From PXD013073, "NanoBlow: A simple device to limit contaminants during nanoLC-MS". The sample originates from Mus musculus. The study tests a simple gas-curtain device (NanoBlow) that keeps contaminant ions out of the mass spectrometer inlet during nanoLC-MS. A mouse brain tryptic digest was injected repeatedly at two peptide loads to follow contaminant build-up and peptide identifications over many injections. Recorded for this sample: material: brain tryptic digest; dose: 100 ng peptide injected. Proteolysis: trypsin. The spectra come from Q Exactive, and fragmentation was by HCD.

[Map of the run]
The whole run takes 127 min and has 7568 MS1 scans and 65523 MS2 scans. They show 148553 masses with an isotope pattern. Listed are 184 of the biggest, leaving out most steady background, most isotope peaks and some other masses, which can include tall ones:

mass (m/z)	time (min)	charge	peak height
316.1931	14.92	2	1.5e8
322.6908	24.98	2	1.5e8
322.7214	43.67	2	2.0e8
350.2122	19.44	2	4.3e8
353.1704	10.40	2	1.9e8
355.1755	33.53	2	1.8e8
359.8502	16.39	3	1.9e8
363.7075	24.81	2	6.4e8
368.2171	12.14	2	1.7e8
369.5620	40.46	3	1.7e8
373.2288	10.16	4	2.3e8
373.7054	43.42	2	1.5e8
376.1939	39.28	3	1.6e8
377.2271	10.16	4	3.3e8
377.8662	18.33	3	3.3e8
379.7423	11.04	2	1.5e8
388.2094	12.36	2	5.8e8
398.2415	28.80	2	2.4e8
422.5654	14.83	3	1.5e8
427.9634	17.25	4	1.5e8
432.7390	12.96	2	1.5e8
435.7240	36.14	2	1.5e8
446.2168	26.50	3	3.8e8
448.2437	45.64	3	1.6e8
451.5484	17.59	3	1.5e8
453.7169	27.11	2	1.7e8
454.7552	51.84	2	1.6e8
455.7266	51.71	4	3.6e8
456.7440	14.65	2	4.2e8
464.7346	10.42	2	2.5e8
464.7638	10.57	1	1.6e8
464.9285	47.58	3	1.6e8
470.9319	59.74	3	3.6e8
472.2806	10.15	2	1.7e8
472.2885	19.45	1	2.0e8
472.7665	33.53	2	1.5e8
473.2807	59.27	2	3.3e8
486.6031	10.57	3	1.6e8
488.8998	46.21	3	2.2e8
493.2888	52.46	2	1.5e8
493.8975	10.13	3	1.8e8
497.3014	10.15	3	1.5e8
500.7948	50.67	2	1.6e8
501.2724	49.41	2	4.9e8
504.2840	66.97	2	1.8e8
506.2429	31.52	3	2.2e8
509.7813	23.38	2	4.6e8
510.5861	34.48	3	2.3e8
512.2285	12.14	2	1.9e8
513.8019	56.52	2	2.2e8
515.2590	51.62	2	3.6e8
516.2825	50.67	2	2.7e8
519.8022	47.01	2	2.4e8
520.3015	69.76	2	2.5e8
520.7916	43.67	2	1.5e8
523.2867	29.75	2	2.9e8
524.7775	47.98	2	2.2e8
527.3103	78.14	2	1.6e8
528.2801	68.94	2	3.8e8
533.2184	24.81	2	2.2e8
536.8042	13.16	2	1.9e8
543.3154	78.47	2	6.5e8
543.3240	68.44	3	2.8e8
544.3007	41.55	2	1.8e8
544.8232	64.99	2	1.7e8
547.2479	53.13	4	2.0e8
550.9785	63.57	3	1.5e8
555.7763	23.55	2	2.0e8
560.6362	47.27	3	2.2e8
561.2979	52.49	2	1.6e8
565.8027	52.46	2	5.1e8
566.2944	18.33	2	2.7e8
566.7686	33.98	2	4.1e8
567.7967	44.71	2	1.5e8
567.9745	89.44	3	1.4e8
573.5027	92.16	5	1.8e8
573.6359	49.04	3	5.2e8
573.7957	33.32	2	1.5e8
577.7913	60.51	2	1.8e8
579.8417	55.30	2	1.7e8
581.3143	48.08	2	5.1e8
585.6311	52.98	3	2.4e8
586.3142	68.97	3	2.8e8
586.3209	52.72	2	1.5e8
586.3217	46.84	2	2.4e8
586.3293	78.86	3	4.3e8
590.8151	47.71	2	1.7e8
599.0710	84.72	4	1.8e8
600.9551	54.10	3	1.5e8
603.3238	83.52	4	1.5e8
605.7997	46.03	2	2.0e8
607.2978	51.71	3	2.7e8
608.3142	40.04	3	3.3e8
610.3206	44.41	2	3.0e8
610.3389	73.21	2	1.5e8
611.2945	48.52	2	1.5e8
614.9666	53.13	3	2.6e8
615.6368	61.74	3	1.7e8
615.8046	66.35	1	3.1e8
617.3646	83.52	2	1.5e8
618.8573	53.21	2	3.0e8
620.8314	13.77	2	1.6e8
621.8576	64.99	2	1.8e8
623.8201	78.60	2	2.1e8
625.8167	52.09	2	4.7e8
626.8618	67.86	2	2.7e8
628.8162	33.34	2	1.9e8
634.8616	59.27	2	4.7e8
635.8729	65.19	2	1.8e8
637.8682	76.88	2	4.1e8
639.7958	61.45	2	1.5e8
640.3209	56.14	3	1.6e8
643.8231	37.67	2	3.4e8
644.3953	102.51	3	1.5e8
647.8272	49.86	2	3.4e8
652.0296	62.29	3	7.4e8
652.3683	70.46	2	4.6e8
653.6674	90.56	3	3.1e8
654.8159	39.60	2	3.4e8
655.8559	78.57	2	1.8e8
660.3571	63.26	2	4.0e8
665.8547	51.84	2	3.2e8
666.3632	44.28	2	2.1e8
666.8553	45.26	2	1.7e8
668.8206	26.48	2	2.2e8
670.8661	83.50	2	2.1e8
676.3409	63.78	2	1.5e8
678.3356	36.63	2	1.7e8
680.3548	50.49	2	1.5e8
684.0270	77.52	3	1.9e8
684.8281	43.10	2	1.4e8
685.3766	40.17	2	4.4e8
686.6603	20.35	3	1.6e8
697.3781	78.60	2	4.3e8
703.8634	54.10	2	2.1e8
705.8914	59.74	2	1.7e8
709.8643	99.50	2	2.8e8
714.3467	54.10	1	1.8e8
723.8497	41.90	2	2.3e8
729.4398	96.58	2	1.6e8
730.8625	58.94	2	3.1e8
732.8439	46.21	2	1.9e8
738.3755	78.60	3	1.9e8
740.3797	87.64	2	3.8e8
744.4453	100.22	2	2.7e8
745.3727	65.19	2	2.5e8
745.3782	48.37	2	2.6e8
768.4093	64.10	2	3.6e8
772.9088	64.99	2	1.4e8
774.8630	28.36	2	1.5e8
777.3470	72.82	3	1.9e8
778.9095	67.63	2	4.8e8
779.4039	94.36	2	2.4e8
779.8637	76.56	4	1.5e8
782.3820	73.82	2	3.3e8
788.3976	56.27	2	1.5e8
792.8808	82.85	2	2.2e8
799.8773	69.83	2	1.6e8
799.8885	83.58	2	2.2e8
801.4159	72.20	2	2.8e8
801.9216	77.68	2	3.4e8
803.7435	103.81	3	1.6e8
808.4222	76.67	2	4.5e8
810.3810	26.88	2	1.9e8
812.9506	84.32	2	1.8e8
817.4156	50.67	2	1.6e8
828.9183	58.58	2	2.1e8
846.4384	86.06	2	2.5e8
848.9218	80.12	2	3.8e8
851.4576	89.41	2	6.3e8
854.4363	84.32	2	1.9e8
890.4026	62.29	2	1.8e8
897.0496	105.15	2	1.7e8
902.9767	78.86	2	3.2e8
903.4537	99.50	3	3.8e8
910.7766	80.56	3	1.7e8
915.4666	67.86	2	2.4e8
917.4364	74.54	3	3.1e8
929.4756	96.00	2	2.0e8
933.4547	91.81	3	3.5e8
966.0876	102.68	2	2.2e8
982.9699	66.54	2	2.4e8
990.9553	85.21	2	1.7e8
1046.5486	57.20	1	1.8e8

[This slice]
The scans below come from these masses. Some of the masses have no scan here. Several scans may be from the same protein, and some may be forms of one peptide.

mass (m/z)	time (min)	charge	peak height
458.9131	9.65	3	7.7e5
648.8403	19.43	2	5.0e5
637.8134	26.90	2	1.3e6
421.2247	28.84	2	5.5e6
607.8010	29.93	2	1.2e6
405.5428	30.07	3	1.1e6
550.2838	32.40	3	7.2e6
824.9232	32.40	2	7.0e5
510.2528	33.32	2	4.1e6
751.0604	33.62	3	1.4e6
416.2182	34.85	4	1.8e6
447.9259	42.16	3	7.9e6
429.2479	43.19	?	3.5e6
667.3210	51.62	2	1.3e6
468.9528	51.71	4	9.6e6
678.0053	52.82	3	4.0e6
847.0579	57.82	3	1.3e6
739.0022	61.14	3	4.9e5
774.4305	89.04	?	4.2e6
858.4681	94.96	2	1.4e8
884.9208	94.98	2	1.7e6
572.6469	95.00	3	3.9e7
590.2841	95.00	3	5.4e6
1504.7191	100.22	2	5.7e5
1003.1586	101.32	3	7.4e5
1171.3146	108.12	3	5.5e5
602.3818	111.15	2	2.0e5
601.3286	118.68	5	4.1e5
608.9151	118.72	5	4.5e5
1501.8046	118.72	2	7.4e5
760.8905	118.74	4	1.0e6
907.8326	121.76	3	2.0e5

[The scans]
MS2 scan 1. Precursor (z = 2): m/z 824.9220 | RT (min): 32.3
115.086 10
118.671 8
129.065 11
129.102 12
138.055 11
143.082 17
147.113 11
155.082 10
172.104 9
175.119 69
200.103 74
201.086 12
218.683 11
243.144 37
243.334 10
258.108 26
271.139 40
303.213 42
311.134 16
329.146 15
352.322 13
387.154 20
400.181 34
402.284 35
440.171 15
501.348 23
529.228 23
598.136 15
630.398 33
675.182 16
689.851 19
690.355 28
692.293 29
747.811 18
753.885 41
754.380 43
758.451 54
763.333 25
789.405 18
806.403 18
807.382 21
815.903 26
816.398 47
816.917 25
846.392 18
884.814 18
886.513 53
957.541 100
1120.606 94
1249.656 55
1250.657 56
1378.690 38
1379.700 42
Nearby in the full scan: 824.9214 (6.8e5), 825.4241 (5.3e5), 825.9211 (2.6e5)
Peak labels: 175.119 y1 +R | 303.213 y2 +K | 402.284 y3 +V | 501.348 y4 +V | 630.398 y5 +E | 758.451 y6 +Q | 886.513 y7 +Q | 957.541 y8 +A | 1120.606 y9 +Y | 1249.656 y10 +E | 1378.690 y11 +E | 689.851 y11^2 | 753.885 y13^2 +GA | 789.405 y14^2 +A | 143.082 b2 +AA | 200.103 b3 +G | 271.139 b4 +A | 400.181 b5 +E | 529.228 b6 +E | 692.293 b7 +Y | 763.333 b8 +A | 115.086 a2 | 243.144 a4 | 815.903 parent-18^2 | 816.398 parent-17^2 | 129.065 int. AG | 201.086 int. AE | 258.108 int. QE | 329.146 int. AGAE | 690.355 y11^2 M+1 | 754.380 y13^2 M+1 | 1250.657 y10 M+1 | 1379.700 y11 M+1
Matches:
  AAGAEEYAQQEVVKR (prob. 99%)
From: 2',3'-cyclic-nucleotide 3'-phosphodiesterase (Cnp, P16330)

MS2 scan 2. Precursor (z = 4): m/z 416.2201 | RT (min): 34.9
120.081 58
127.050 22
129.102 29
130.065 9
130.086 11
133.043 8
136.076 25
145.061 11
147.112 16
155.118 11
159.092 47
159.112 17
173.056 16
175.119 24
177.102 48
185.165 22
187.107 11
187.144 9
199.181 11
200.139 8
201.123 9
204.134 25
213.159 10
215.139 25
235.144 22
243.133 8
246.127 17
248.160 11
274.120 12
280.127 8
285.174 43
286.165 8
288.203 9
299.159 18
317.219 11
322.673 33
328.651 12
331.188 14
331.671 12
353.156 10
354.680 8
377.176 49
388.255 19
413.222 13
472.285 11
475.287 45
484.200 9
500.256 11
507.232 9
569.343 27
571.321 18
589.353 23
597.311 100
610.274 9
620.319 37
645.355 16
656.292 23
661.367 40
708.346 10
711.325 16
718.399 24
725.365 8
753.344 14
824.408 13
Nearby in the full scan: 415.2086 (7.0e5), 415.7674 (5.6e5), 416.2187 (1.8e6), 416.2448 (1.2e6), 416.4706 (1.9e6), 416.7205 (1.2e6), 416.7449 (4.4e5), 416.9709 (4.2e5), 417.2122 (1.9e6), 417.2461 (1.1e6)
Peak labels: 175.119 y1 +R | 413.222 y3 +HT | 500.256 y4 +S | 597.311 y5 +P | 299.159 y5^2 | 725.365 y6 +Q | 215.139 b2 +LT | 824.408 b7 | 708.346 y6-17 | 354.680 y6-17^2 | 187.144 a2
Matches:
  LTNHMINLQPSHTR (prob. 99%)
From: NADH-ubiquinone oxidoreductase chain 4 (Mtnd4, P03911)

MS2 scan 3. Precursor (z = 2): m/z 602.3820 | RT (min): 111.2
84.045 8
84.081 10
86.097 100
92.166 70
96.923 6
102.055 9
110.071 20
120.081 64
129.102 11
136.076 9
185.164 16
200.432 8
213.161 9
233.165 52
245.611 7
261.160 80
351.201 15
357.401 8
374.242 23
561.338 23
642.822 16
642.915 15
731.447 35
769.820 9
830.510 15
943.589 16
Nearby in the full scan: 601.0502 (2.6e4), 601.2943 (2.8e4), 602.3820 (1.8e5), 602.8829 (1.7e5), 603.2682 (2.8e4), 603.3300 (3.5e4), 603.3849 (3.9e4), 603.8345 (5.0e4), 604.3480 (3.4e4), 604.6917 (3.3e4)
Peak labels: 351.201 y3 +FGK | 561.338 y5 +PL | 731.447 y7 +GL | 830.510 y8 +V | 943.589 y9 +L | 261.160 b2 +LF | 374.242 b3 +L | 129.102 y1-18 | 233.165 a2 | 84.081 imm. K-17 | 86.097 imm. L/I | 120.081 imm. F
Matches:
  LFLVGLPLFGK (prob. 99%)
From: Mast/stem cell growth factor receptor Kit (Kit, P05532)

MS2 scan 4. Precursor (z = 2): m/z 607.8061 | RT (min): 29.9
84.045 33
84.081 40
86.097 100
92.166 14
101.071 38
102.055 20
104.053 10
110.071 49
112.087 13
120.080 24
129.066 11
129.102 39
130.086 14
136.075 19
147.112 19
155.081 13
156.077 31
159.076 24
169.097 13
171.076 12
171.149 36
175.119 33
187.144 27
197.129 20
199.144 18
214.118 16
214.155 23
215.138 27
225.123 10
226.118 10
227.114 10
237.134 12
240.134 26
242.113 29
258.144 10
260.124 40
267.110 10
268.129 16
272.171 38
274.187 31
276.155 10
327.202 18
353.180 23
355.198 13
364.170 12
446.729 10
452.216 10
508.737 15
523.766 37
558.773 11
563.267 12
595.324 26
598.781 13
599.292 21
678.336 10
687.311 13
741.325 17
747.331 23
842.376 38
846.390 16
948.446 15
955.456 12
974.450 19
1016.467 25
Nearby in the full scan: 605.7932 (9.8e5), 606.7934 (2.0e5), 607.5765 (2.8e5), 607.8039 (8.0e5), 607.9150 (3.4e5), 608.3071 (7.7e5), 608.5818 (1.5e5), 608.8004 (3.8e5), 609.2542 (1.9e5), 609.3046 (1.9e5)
Peak labels: 175.119 y1 +R | 272.171 y2 +P | 678.336 y5 +C[Carbamidomethyl]VF | 1016.467 y8 +NSH | 508.737 y8^2 | 199.144 b2 +VV | 171.149 a2 | 599.292 parent-17^2 | 110.071 imm. H | 112.087 imm. R-17 | 120.080 imm. F
Matches:
  VVNSHC[Carbamidomethyl]VFPR (prob. 90%)
From: Ras/Rap GTPase-activating protein SynGAP (Syngap1, F6SEU4)

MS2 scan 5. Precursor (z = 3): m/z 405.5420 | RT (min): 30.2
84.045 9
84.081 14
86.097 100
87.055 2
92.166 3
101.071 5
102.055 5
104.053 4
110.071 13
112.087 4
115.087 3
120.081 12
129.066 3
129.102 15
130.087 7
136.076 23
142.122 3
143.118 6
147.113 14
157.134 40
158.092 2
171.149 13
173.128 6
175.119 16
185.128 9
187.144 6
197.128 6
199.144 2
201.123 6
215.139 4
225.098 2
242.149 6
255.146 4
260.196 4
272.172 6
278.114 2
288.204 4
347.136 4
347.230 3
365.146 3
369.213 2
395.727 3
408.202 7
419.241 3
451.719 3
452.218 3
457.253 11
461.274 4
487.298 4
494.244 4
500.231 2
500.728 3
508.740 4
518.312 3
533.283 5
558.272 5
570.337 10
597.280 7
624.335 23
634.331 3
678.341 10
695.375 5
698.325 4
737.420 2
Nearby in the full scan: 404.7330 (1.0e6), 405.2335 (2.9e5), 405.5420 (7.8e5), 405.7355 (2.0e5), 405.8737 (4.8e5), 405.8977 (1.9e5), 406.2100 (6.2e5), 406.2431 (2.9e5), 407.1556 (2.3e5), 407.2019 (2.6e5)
Same neutral mass as scan 4, at another charge and at about the same time. Shared peaks include scan 4's b2, y1, y2, y5 and y8^2.
Peak labels: 175.119 y1 +R | 272.172 y2 +P | 419.241 y3 +F | 518.312 y4 +V | 678.341 y5 +C[Carbamidomethyl] | 408.202 y6^2 +H | 451.719 y7^2 +S | 508.740 y8^2 +N | 558.272 y9^2 +V | 199.144 b2 +VV | 158.092 y1-17 | 255.146 y2-17 | 500.231 y8-17^2 | 171.149 a2 | 87.055 imm. N | 110.071 imm. H | 112.087 imm. R-17 | 120.081 imm. F | 500.728 y8-17^2 M+1
Matches:
  VVNSHC[Carbamidomethyl]VFPR (prob. 99%)
From: Ras/Rap GTPase-activating protein SynGAP (Syngap1, F6SEU4)
Looks chimeric with: ALYNSIK (2+, m/z 404.73): 147.113 y1 | 185.128 b2 | 260.196 y2 | 347.230 y3 | 461.274 y4 | 624.335 y5 | 737.420 y6

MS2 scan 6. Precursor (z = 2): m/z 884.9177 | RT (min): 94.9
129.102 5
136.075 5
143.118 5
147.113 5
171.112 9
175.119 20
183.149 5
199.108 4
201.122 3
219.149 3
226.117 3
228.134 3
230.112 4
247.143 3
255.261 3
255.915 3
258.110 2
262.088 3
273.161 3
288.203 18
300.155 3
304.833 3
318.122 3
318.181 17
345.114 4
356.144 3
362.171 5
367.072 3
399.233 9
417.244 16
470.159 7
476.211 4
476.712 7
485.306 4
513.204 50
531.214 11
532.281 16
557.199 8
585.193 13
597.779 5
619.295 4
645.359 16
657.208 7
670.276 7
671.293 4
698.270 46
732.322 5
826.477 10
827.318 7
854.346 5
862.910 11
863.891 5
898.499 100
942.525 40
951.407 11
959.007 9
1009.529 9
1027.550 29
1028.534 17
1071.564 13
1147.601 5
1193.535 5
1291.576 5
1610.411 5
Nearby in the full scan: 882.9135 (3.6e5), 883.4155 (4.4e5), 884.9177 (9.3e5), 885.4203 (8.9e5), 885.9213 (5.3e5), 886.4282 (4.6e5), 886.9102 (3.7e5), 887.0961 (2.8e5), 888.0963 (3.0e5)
Peak labels: 175.119 y1 +R | 288.203 y2 +I | 532.281 y4 +DE | 645.359 y5 +I | 942.525 y8 +PTV | 1071.564 y9 +E | 171.112 b2 +AV | 318.181 b3 +F | 417.244 b4 +V | 585.193 b5 +D[Cation:Fe] | 698.270 b6 +L | 827.318 b7 +E | 399.233 b4-18 | 143.118 a2 | 670.276 a6
Matches:
  AVFVDLEPTVIDEIR, carrying an iron(III) ion in place of three protons (+52.911 Da) at an undetermined site (prob. 90%)
From: Tubulin alpha-4A chain (Tuba4a, P68368)

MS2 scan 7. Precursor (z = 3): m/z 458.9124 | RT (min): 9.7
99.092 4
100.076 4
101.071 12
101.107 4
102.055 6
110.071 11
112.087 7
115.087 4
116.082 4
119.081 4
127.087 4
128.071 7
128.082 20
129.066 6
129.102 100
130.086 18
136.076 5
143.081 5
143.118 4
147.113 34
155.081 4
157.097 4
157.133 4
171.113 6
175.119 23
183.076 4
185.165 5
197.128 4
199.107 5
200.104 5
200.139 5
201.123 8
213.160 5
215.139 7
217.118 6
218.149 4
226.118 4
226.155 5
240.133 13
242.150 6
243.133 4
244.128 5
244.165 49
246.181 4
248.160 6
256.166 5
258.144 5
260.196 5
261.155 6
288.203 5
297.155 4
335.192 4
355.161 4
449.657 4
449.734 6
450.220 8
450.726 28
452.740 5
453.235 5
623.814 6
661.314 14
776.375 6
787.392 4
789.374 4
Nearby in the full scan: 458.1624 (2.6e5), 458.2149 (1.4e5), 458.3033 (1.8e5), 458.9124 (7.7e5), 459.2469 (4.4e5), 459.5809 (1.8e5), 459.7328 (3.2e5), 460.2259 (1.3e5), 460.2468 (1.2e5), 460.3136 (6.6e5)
Peak labels: -
Matches: unidentified

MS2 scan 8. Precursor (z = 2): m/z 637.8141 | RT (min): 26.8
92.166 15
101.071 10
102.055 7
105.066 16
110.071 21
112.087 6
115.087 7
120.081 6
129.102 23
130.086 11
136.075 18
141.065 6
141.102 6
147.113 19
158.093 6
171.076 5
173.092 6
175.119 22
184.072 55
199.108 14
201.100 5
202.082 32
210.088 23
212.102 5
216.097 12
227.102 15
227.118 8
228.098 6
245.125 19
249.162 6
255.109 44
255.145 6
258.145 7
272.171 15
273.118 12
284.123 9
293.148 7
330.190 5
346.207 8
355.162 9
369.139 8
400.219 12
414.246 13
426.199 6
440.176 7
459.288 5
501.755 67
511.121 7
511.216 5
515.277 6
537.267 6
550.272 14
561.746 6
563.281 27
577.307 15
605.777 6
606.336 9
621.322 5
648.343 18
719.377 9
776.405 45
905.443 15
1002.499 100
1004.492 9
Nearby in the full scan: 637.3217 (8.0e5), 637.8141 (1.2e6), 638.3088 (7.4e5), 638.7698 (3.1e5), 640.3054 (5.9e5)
Peak labels: 175.119 y1 +R | 272.171 y2 +P | 414.246 y4 +AA | 577.307 y5 +Y | 648.343 y6 +A | 719.377 y7 +A | 776.405 y8 +G | 905.443 y9 +E | 1002.499 y10 +P | 501.755 y10^2 | 537.267 y11^2 +A | 202.082 b3 +GGS | 273.118 b4 +A | 158.093 y1-17 | 255.145 y2-17 | 184.072 b3-18 | 255.109 b4-18 | 245.125 a4 | 199.108 int. PE-28 | 216.097 int. GSA | 227.102 int. PE | 284.123 int. PEG | 355.162 int. APEG | 426.199 int. PEGAA | 102.055 imm. E | 112.087 imm. R-17 | 136.075 imm. Y
Matches:
  GGSAPEGAAYAAPR (prob. 99%)
From: Catenin delta-2 (Ctnnd2, O35927)

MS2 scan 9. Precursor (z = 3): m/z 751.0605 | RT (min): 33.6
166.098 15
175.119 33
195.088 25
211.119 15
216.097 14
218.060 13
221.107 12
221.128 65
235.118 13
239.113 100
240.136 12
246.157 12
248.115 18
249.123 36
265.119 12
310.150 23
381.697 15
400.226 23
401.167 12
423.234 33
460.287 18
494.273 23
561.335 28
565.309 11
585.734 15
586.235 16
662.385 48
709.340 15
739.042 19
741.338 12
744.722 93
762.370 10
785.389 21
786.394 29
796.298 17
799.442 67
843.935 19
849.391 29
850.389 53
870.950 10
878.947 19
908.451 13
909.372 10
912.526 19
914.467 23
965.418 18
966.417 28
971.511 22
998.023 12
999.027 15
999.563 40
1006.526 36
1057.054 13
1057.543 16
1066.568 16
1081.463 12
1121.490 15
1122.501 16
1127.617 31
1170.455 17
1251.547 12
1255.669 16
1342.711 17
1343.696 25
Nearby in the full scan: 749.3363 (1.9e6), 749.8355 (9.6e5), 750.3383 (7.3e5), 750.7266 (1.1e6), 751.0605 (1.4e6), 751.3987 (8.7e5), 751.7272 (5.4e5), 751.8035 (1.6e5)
Peak labels: 175.119 y1 +R | 246.157 y2 +A | 460.287 y4 +TL | 561.335 y5 +T | 662.385 y6 +T | 799.442 y7 +H | 400.226 y7^2 | 912.526 y8 +I | 999.563 y9 +S | 1127.617 y10 +Q | 1255.669 y11 +Q | 1342.711 y12 +S | 878.947 y16^2 | 914.467 y17^2 +A | 1006.526 y19^2 +AL | 1057.054 y20^2 +T | 239.113 b2 +HT | 310.150 b3 +A | 423.234 b4 +L | 494.273 b5 +A | 565.309 b6 +A | 908.451 b9 +NTQ | 998.023 y19-17^2 | 221.107 b2-18 | 381.697 b8-18^2 | 211.119 a2 | 744.722 parent-18^3 | 216.097 int. NT
Matches:
  HTALAANTQSQQSIHTTTLAR with an M+1 precursor (prob. 90%)
From: WD repeat-containing protein 7 (Wdr7, Q920I9)

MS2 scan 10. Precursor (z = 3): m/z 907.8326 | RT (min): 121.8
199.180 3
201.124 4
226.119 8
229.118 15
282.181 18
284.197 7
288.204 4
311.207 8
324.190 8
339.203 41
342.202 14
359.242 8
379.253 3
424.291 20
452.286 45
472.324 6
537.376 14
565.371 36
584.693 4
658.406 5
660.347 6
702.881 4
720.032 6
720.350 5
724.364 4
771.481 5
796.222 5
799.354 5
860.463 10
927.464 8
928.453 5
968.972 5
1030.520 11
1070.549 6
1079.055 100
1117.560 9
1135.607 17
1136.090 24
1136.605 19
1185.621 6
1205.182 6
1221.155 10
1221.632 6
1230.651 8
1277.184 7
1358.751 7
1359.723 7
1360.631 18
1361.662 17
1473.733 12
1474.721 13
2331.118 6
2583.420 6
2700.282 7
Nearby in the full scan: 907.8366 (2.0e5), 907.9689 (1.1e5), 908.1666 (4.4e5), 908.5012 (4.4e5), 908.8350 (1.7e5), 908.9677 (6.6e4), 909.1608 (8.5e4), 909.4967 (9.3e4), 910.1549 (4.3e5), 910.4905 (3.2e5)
Peak labels: 660.347 y6 | 860.463 y8 +SL | 1117.560 y10 +QE | 1230.651 y11 +L | 1358.751 y12 +K | 1030.520 y18^2 | 1079.055 y19^2 +P | 1135.607 y20^2 +L | 1277.184 y23^2 +LGI | 282.181 b3 +PAL | 339.203 b4 +G | 452.286 b5 +I | 565.371 b6 +L | 1070.549 y19-17^2 | 311.207 a4 | 424.291 a5 | 537.376 a6 | 201.124 int. SL | 284.197 int. LGI
Matches:
  PALGILPPENFVDKLQESLMSVAPR (prob. 90%)
From: 4-aminobutyrate aminotransferase, mitochondrial (Abat, P61922)

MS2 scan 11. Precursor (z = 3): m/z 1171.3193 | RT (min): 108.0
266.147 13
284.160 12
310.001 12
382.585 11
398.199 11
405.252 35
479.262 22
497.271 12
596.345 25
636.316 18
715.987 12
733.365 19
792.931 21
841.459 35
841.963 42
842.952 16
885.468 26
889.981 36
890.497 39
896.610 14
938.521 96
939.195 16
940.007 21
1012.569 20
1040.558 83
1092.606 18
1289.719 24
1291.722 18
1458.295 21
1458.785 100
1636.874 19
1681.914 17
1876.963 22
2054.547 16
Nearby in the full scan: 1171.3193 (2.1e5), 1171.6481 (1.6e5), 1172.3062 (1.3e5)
Peak labels: 885.468 y9 | 1289.719 y13 | 792.931 y16^2 +PPT | 1681.914 y17 +P | 841.459 y17^2 | 889.981 y18^2 +P | 938.521 y19^2 +P | 1458.295 y29^2 | 398.199 b4 | 497.271 b5 +V | 596.345 b6 +V | 479.262 b5-18 | 284.160 int. PSV | 405.252 int. PPPL | 636.316 int. PPLPC[Carbamidomethyl]A | 841.963 y17^2 M+1 | 1458.785 y29^2 M+1
Matches:
  VNPSVVPPPLPC[Carbamidomethyl]APPLPPPPPTPPPLPPASALSDK with an M+1 precursor (prob. 90%)
From: WAS/WASL-interacting protein family member 3 (Wipf3, P0C7L0)

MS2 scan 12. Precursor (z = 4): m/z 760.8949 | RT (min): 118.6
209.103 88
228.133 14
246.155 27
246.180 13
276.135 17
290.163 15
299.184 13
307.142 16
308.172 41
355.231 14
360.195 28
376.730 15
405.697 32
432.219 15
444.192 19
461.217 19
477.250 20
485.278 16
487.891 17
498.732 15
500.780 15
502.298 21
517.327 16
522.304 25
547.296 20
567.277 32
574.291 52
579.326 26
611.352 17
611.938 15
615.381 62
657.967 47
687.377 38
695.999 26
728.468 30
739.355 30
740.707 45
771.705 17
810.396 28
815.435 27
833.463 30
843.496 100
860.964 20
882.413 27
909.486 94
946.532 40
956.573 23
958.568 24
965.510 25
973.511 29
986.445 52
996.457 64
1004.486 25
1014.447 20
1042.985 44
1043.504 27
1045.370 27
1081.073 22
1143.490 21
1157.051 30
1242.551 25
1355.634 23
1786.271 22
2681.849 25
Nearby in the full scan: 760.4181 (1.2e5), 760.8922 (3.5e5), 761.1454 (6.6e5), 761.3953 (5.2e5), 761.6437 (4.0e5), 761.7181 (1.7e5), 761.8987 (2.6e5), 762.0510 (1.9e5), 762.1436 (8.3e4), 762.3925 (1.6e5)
Peak labels: 246.180 y2 +VK | 502.298 y4 +QQ | 615.381 y5 +L | 728.468 y6 +I | 843.496 y7 +D | 956.573 y8 +L | 860.964 y15^2 | 909.486 y16^2 +P | 973.511 y17^2 +Q | 209.103 b2 +AH | 308.172 b3 +V | 522.304 b5 +TL | 579.326 b6 +G | 290.163 b6^2 | 739.355 b7 +C[Carbamidomethyl] | 810.396 b8 +A | 405.697 b8^2 | 996.457 b10 +AD | 498.732 b10^2 | 986.445 b19^2 | 1042.985 b20^2 +L | 1157.051 b22^2 +LD | 485.278 y4-17 | 432.219 b9-18^2 | 228.133 int. VQ | 355.231 int. ILQ
Matches:
  AHVTLGC[Carbamidomethyl]AADVQPVQTGLDLLDILQQVK and a calcium ion in place of two protons (+37.947 Da), position not fixed by the fragments (prob. 90%)
From: 2',3'-cyclic-nucleotide 3'-phosphodiesterase (Cnp, P16330)

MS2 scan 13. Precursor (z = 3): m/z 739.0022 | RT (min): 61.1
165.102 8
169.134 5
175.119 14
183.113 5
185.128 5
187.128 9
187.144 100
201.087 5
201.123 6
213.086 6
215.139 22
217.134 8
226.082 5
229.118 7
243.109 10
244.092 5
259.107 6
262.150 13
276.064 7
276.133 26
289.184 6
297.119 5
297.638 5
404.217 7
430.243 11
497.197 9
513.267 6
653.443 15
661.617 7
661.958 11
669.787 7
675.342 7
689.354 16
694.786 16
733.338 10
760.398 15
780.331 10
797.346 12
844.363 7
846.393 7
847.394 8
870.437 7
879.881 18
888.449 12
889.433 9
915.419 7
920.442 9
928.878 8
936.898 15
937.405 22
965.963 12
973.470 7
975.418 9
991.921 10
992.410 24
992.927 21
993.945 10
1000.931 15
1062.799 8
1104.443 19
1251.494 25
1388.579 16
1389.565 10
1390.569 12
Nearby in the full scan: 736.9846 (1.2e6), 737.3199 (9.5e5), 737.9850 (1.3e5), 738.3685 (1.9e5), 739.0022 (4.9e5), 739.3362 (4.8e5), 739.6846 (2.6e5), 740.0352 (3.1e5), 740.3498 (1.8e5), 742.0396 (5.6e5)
Peak labels: 175.119 y1 +R | 262.150 y2 +S | 797.346 y6 | 1104.443 y8 +FC[Carbamidomethyl] | 1388.579 y10 +HF | 694.786 y10^2 | 844.363 y13^2 +EAV | 879.881 y14^2 +A | 936.898 y15^2 +N | 1000.931 y16^2 +Q | 215.139 b2 +TI | 991.921 y16-18^2 | 992.410 y16-17^2 | 187.144 a2 | 201.087 int. AE | 243.109 int. QN | 937.405 y15^2 M+1
Matches:
  TIQNAEAVHFFC[Carbamidomethyl]NYEESR (prob. 99%)
From: 4-aminobutyrate aminotransferase, mitochondrial (Abat, P61922)

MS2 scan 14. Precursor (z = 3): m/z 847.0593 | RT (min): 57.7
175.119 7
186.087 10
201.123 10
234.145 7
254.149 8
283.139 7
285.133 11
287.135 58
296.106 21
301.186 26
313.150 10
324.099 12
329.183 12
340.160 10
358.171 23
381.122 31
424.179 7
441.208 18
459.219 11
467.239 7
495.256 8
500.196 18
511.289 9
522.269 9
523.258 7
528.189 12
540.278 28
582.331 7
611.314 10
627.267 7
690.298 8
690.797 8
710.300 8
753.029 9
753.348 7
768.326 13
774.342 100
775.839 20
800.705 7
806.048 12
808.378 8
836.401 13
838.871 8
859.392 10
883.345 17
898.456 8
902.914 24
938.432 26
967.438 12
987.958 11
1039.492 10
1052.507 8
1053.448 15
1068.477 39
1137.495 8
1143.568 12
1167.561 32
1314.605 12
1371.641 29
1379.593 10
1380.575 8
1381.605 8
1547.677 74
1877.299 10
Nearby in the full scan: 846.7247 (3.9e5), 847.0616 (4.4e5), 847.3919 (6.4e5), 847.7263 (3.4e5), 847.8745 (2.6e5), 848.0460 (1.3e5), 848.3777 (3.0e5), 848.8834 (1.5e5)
Peak labels: 301.186 y3 +GPK | 522.269 y11^2 | 254.149 b3 +GPV | 1137.495 b12 | 611.314 y7-18 | 902.914 b19-18^2
Matches:
  GPVGEKGDQGDPGEDGRNGSPGSSGPK with an M+1 precursor (prob. 35%)
  GPVGEKGDQGDPGEDGRN[Deamidated]GSPGSSGPK (prob. 5%)
A deamidated peptide is hard to tell from a heavier isotope of the unmodified one.
From: Collagen alpha-1(VII) chain (Col7a1, Q63870), if the peptide is right

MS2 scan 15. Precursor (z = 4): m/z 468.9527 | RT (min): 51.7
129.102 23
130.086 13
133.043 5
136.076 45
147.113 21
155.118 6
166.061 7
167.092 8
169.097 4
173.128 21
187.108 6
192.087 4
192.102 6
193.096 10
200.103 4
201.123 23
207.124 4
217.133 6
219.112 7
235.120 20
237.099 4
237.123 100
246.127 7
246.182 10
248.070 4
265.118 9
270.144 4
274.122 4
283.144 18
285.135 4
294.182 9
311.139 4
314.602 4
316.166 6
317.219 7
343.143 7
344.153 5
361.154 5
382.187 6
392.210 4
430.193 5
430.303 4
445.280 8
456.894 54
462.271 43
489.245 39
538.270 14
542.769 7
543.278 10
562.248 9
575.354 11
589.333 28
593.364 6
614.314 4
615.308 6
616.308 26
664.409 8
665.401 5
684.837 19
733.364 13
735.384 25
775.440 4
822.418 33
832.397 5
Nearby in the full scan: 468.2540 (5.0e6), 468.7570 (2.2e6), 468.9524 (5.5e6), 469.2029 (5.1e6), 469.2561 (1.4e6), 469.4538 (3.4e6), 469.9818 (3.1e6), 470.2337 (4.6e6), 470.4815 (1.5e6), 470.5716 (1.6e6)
Peak labels: -
Matches: no peptide assigned

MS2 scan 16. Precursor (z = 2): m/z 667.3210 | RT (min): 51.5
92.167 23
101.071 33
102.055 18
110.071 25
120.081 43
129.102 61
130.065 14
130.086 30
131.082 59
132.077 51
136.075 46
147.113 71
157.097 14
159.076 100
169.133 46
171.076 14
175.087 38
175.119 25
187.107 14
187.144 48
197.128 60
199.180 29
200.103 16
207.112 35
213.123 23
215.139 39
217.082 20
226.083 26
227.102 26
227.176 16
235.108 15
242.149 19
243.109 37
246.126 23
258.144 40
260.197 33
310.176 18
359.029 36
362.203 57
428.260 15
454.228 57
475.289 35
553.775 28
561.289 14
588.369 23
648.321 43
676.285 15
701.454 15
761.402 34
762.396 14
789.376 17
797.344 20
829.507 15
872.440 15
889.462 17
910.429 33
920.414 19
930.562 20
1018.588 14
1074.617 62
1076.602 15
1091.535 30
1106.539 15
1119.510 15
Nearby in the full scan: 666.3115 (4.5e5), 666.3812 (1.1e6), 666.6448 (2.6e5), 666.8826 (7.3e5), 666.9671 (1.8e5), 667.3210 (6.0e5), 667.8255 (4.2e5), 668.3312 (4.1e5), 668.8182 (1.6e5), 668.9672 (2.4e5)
Peak labels: 147.113 y1 +K | 260.197 y2 +L | 561.289 y5 +ADD | 648.321 y6 +S | 761.402 y7 +L | 889.462 y8 +Q | 1091.535 y9 +W[Oxidation] | 243.109 b2 +NQ | 129.102 y1-18 | 130.086 y1-17 | 872.440 y8-17 | 226.083 b2-17 | 101.071 imm. Q
Matches:
  NQW[Oxidation]QLSADDLK (prob. 90%)
From: 2',3'-cyclic-nucleotide 3'-phosphodiesterase (Cnp, P16330)

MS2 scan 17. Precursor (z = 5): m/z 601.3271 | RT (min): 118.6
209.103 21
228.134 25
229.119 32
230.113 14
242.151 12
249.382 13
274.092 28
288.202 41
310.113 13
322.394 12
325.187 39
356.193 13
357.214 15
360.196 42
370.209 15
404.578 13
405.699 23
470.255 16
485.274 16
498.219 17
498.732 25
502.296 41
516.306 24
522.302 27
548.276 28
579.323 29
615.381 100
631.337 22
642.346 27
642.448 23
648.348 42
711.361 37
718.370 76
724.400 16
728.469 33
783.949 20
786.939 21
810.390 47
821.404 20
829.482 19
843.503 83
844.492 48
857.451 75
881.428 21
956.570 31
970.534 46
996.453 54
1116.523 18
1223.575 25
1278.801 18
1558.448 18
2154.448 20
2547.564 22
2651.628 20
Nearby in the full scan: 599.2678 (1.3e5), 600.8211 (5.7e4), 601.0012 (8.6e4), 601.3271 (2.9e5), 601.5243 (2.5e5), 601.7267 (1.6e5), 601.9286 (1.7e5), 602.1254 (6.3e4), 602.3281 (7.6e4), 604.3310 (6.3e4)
Relative to scan 12, the neutral mass is about 37.95 Da lighter. The peaks in common include scan 12's b8, b8^2, b10, b10^2, y4, y5, y6 and y8.
Peak labels: 502.296 y4 | 615.381 y5 +L | 728.469 y6 +I | 956.570 y8 +LD | 209.103 b2 +AH | 522.302 b5 +VTL | 579.323 b6 +G | 810.390 b8 +C[Carbamidomethyl]A | 405.699 b8^2 | 881.428 b9 +A | 996.453 b10 +D | 498.732 b10^2 | 1223.575 b12 +VQ | 357.214 y3-17 | 485.274 y4-17 | 228.134 int. VQ | 229.119 int. LD | 230.113 int. QT | 242.151 int. LQ | 325.187 int. VQP | 356.193 int. QQV | 370.209 int. LQQ
Matches:
  AHVTLGC[Carbamidomethyl]AADVQPVQTGLDLLDILQQVK (prob. 90%)
From: 2',3'-cyclic-nucleotide 3'-phosphodiesterase (Cnp, P16330)

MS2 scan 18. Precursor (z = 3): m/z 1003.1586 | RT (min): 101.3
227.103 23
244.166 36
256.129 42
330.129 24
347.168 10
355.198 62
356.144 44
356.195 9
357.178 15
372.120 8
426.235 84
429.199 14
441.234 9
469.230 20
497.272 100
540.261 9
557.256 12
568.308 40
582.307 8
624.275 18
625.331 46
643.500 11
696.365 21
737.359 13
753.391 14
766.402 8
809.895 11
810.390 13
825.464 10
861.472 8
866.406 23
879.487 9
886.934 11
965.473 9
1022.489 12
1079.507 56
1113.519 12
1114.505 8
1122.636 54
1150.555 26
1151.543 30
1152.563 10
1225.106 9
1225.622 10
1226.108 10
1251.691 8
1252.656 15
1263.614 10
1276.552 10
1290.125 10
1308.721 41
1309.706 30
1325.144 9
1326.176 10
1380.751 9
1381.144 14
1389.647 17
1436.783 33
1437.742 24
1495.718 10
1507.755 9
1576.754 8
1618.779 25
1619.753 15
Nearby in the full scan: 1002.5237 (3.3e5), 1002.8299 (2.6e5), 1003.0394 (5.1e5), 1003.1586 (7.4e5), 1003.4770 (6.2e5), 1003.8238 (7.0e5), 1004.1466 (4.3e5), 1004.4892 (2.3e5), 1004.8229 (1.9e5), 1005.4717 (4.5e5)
Peak labels: 347.168 y3 +GDR | 624.275 y5 +YN | 737.359 y6 +I | 866.406 y7 +E | 965.473 y8 +V | 1022.489 y9 +G | 1079.507 y10 +G | 540.261 y10^2 | 1150.555 y11 +A | 1263.614 y12 +I | 1618.779 y15 +PEE | 809.895 y15^2 | 1226.108 y22^2 | 1290.125 y23^2 +Q | 330.129 b3 +DVD | 429.199 b4 +V | 557.256 b5 +Q | 1113.519 b10 | 1276.552 b11 +Y | 1389.647 b12 +L | 356.144 int. PEE | 357.178 int. QID | 469.230 int. LPEE | 810.390 y15^2 M+1
Matches:
  DVDVQIDQEAYLPEEIAGGVEIYNGDR (prob. 90%)
From: V-type proton ATPase subunit E 1 (Atp6v1e1, P50518)

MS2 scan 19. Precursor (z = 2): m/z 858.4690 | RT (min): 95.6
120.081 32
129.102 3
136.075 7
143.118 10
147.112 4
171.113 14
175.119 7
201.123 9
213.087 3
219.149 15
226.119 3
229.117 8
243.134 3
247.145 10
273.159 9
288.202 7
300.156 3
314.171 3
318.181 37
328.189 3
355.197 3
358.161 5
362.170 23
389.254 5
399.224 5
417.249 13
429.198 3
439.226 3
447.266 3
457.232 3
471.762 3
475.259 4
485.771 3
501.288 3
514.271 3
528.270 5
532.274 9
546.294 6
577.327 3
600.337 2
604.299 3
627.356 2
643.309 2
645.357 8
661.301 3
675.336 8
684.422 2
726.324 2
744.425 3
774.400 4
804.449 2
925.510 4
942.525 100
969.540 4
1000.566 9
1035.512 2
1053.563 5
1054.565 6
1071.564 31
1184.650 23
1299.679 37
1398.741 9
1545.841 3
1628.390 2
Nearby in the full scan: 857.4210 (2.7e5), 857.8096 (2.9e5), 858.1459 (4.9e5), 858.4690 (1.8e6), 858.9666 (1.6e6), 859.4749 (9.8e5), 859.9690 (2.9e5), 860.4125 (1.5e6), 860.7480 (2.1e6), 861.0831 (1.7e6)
Against scan 6, this peptide measures about 52.90 Da lighter. Shared peaks include that scan's b2, b3, b4, y1, y2 and y8. Moved by the same mass: that scan's b6 to 645.357.
Peak labels: 175.119 y1 +R | 288.202 y2 +I | 744.425 y6 | 942.525 y8 +PT | 471.762 y8^2 | 1398.741 y12 | 171.113 b2 +AV | 318.181 b3 +F | 417.249 b4 +V | 532.274 b5 +D | 645.357 b6 +L | 774.400 b7 +E | 1071.564 b10 +PTV | 1184.650 b11 +I | 1299.679 b12 +D | 925.510 y8-17 | 514.271 b5-18 | 627.356 b6-18 | 1053.563 b10-18 | 143.118 a2 | 389.254 a4 | 201.123 int. TV | 219.149 int. VF-28 | 229.117 int. DL | 243.134 int. LE | 247.145 int. VF | 358.161 int. DLE | 362.170 int. FVD | 120.081 imm. F | 1054.565 b10-18 M+1
Matches:
  AVFVDLEPTVIDEIR (prob. 99%)
From: Tubulin alpha-4A chain (Tuba4a, P68368)

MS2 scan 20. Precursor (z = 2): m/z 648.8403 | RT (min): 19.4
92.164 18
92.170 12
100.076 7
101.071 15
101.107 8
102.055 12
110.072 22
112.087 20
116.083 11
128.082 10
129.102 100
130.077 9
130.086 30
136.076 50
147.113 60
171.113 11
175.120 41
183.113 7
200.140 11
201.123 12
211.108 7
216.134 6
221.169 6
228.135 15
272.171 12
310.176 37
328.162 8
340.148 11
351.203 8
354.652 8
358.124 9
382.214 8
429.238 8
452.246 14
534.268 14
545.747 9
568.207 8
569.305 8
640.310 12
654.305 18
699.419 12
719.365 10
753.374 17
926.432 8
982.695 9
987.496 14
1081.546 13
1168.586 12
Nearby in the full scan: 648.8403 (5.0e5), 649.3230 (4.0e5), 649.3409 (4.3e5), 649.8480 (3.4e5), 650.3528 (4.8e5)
Peak labels: 147.113 y1 +K | 310.176 y2 +Y | 452.246 y4 +AA | 654.305 y6 +SD | 753.374 y7 +V | 1081.546 y10 +TQV | 1168.586 y11 +S | 216.134 b2 +KS | 987.496 b10 | 129.102 y1-18 | 130.086 y1-17 | 101.107 a1 | 101.071 imm. Q | 136.076 imm. Y
Matches:
  KSTQVVSDAAYK (prob. 99%)
From: LIM zinc-binding domain-containing Nebulette (Nebl, Q9DC07)

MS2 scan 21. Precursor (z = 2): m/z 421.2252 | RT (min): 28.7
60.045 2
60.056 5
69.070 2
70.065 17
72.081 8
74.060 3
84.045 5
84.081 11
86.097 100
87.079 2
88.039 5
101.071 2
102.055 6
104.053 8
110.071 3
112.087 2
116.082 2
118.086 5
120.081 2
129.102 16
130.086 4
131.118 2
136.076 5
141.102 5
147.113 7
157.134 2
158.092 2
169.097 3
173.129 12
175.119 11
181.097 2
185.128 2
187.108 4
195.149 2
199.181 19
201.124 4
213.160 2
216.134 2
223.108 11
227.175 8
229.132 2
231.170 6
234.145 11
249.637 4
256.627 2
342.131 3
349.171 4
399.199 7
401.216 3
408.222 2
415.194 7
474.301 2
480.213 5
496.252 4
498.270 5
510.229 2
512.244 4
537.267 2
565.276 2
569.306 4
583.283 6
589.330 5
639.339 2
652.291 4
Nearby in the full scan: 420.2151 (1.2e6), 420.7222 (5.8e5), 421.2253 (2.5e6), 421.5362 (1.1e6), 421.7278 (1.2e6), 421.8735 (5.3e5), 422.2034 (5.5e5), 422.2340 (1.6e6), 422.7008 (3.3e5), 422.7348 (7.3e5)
Peak labels: 175.119 y1 +R | 401.216 y3 +PE | 498.270 y4 +P | 249.637 y4^2 | 569.306 y5 +A | 158.092 y1-17 | 169.097 b2-17 | 60.045 imm. S | 70.065 imm. P | 84.045 imm. E-18 | 84.081 imm. K-17 | 102.055 imm. E | 112.087 imm. R-17
Matches:
  KGSAPPER (prob. 60%)
From: Lysine-specific demethylase 6B (Kdm6b, Q5NCY0), if the peptide is right

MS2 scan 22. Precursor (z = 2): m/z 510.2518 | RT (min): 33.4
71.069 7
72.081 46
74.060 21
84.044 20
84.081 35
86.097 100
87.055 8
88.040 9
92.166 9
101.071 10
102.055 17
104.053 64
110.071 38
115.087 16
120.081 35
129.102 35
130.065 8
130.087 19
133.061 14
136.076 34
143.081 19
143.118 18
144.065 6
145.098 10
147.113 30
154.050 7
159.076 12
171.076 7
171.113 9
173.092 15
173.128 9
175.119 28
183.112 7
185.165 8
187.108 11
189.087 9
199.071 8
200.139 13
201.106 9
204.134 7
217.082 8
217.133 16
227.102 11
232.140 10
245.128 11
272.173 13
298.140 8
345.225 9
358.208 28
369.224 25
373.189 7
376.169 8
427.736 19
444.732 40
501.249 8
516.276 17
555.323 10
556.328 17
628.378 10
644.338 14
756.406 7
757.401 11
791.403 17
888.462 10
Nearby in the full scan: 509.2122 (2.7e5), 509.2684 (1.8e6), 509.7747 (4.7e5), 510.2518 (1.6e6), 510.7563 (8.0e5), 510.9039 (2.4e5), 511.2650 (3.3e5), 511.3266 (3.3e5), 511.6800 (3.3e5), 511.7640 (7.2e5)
Peak labels: 147.113 y1 +K | 204.134 y2 +G | 358.208 y4 +PG | 516.276 y6 +AS | 644.338 y7 +Q | 791.403 y8 +F | 888.462 y9 +P | 444.732 y9^2 | 376.169 b3 +MPF | 129.102 y1-18 | 130.087 y1-17 | 187.108 y2-17 | 201.106 a2 | 501.249 parent-18^2 | 373.189 int. PFQ | 84.044 imm. Q-17 | 84.081 imm. K-17 | 101.071 imm. Q | 104.053 imm. M | 120.081 imm. F
Matches:
  MPFQASPGGK (prob. 99%)
From: Methyl-CpG-binding protein 2 (Mecp2, Q9Z2D6)

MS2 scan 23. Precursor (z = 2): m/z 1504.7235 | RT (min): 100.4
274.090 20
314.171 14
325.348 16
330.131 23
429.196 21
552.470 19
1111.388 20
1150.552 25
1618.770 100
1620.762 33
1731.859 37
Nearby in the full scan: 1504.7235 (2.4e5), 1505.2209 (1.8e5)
Peak labels: 1150.552 y11 | 1618.770 y15 | 1731.859 y16 +L | 330.131 b3 +DVD | 429.196 b4 +V | 314.171 int. VDV
Matches:
  DVDVQIDQEAYLPEEIAGGVEIYNGDR with an M+1 precursor (prob. 55%)
From: V-type proton ATPase subunit E 1 (Atp6v1e1, P50518), if the peptide is right

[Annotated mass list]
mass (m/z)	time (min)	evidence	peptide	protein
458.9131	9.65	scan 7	no label	-
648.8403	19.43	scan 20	KSTQVVSDAAYK	Nebl
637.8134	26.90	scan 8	GGSAPEGAAYAAPR	Ctnnd2
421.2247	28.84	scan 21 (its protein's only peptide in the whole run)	KGSAPPER (uncertain)	Kdm6b, if the peptide is right (rests on one peptide)
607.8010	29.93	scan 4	VVNSHC[Carbamidomethyl]VFPR	Syngap1
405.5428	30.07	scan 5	VVNSHC[Carbamidomethyl]VFPR	Syngap1
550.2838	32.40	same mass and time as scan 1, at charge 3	AAGAEEYAQQEVVKR	Cnp
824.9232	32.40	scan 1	AAGAEEYAQQEVVKR	Cnp
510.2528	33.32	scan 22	MPFQASPGGK	Mecp2
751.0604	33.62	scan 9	HTALAANTQSQQSIHTTTLAR with an M+1 precursor	Wdr7
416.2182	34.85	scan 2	LTNHMINLQPSHTR	Mtnd4
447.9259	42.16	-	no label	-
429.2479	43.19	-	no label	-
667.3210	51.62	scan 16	NQW[Oxidation]QLSADDLK	Cnp
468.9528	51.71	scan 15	no label	-
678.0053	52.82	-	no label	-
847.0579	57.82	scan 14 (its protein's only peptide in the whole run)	GPVGEKGDQGDPGEDGRNGSPGSSGPK with an M+1 precursor (only a guess)	Col7a1, if the peptide is right (rests on one peptide)
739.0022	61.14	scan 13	TIQNAEAVHFFC[Carbamidomethyl]NYEESR	Abat
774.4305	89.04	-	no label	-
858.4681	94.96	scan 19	AVFVDLEPTVIDEIR	Tuba4a
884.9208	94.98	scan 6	AVFVDLEPTVIDEIR with an iron(III) ion in place of three protons (+52.911 Da) (unlocalised)	Tuba4a
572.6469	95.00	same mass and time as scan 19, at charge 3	AVFVDLEPTVIDEIR	Tuba4a
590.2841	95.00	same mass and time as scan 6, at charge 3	AVFVDLEPTVIDEIR with an iron(III) ion in place of three protons (+52.911 Da); the site is not settled	Tuba4a
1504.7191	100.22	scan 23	DVDVQIDQEAYLPEEIAGGVEIYNGDR with an M+1 precursor (uncertain)	Atp6v1e1, if the peptide is right
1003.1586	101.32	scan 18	DVDVQIDQEAYLPEEIAGGVEIYNGDR	Atp6v1e1
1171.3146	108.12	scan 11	VNPSVVPPPLPC[Carbamidomethyl]APPLPPPPPTPPPLPPASALSDK with an M+1 precursor	Wipf3
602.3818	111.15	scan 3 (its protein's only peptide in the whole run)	LFLVGLPLFGK	Kit (rests on one peptide)
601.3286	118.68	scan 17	AHVTLGC[Carbamidomethyl]AADVQPVQTGLDLLDILQQVK	Cnp
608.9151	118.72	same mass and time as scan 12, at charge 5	AHVTLGC[Carbamidomethyl]AADVQPVQTGLDLLDILQQVK and a calcium ion in place of two protons (+37.947 Da), position not fixed by the fragments	Cnp
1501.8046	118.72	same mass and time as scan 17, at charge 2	AHVTLGC[Carbamidomethyl]AADVQPVQTGLDLLDILQQVK	Cnp
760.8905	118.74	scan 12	AHVTLGC[Carbamidomethyl]AADVQPVQTGLDLLDILQQVK with a calcium ion in place of two protons (+37.947 Da) (unlocalised)	Cnp
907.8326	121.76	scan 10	PALGILPPENFVDKLQESLMSVAPR	Abat

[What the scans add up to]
- Scans 1, 12, 16 and 17: 3 peptides of 2',3'-cyclic-nucleotide 3'-phosphodiesterase (Cnp, P16330). These scans cover residues 164-174, 261-275 and 328-355 of its 420 residues.
- Scans 10 and 13: 2 peptides of 4-aminobutyrate aminotransferase, mitochondrial (Abat, P61922). These scans cover residues 64-81 and 129-153 of its 500 residues.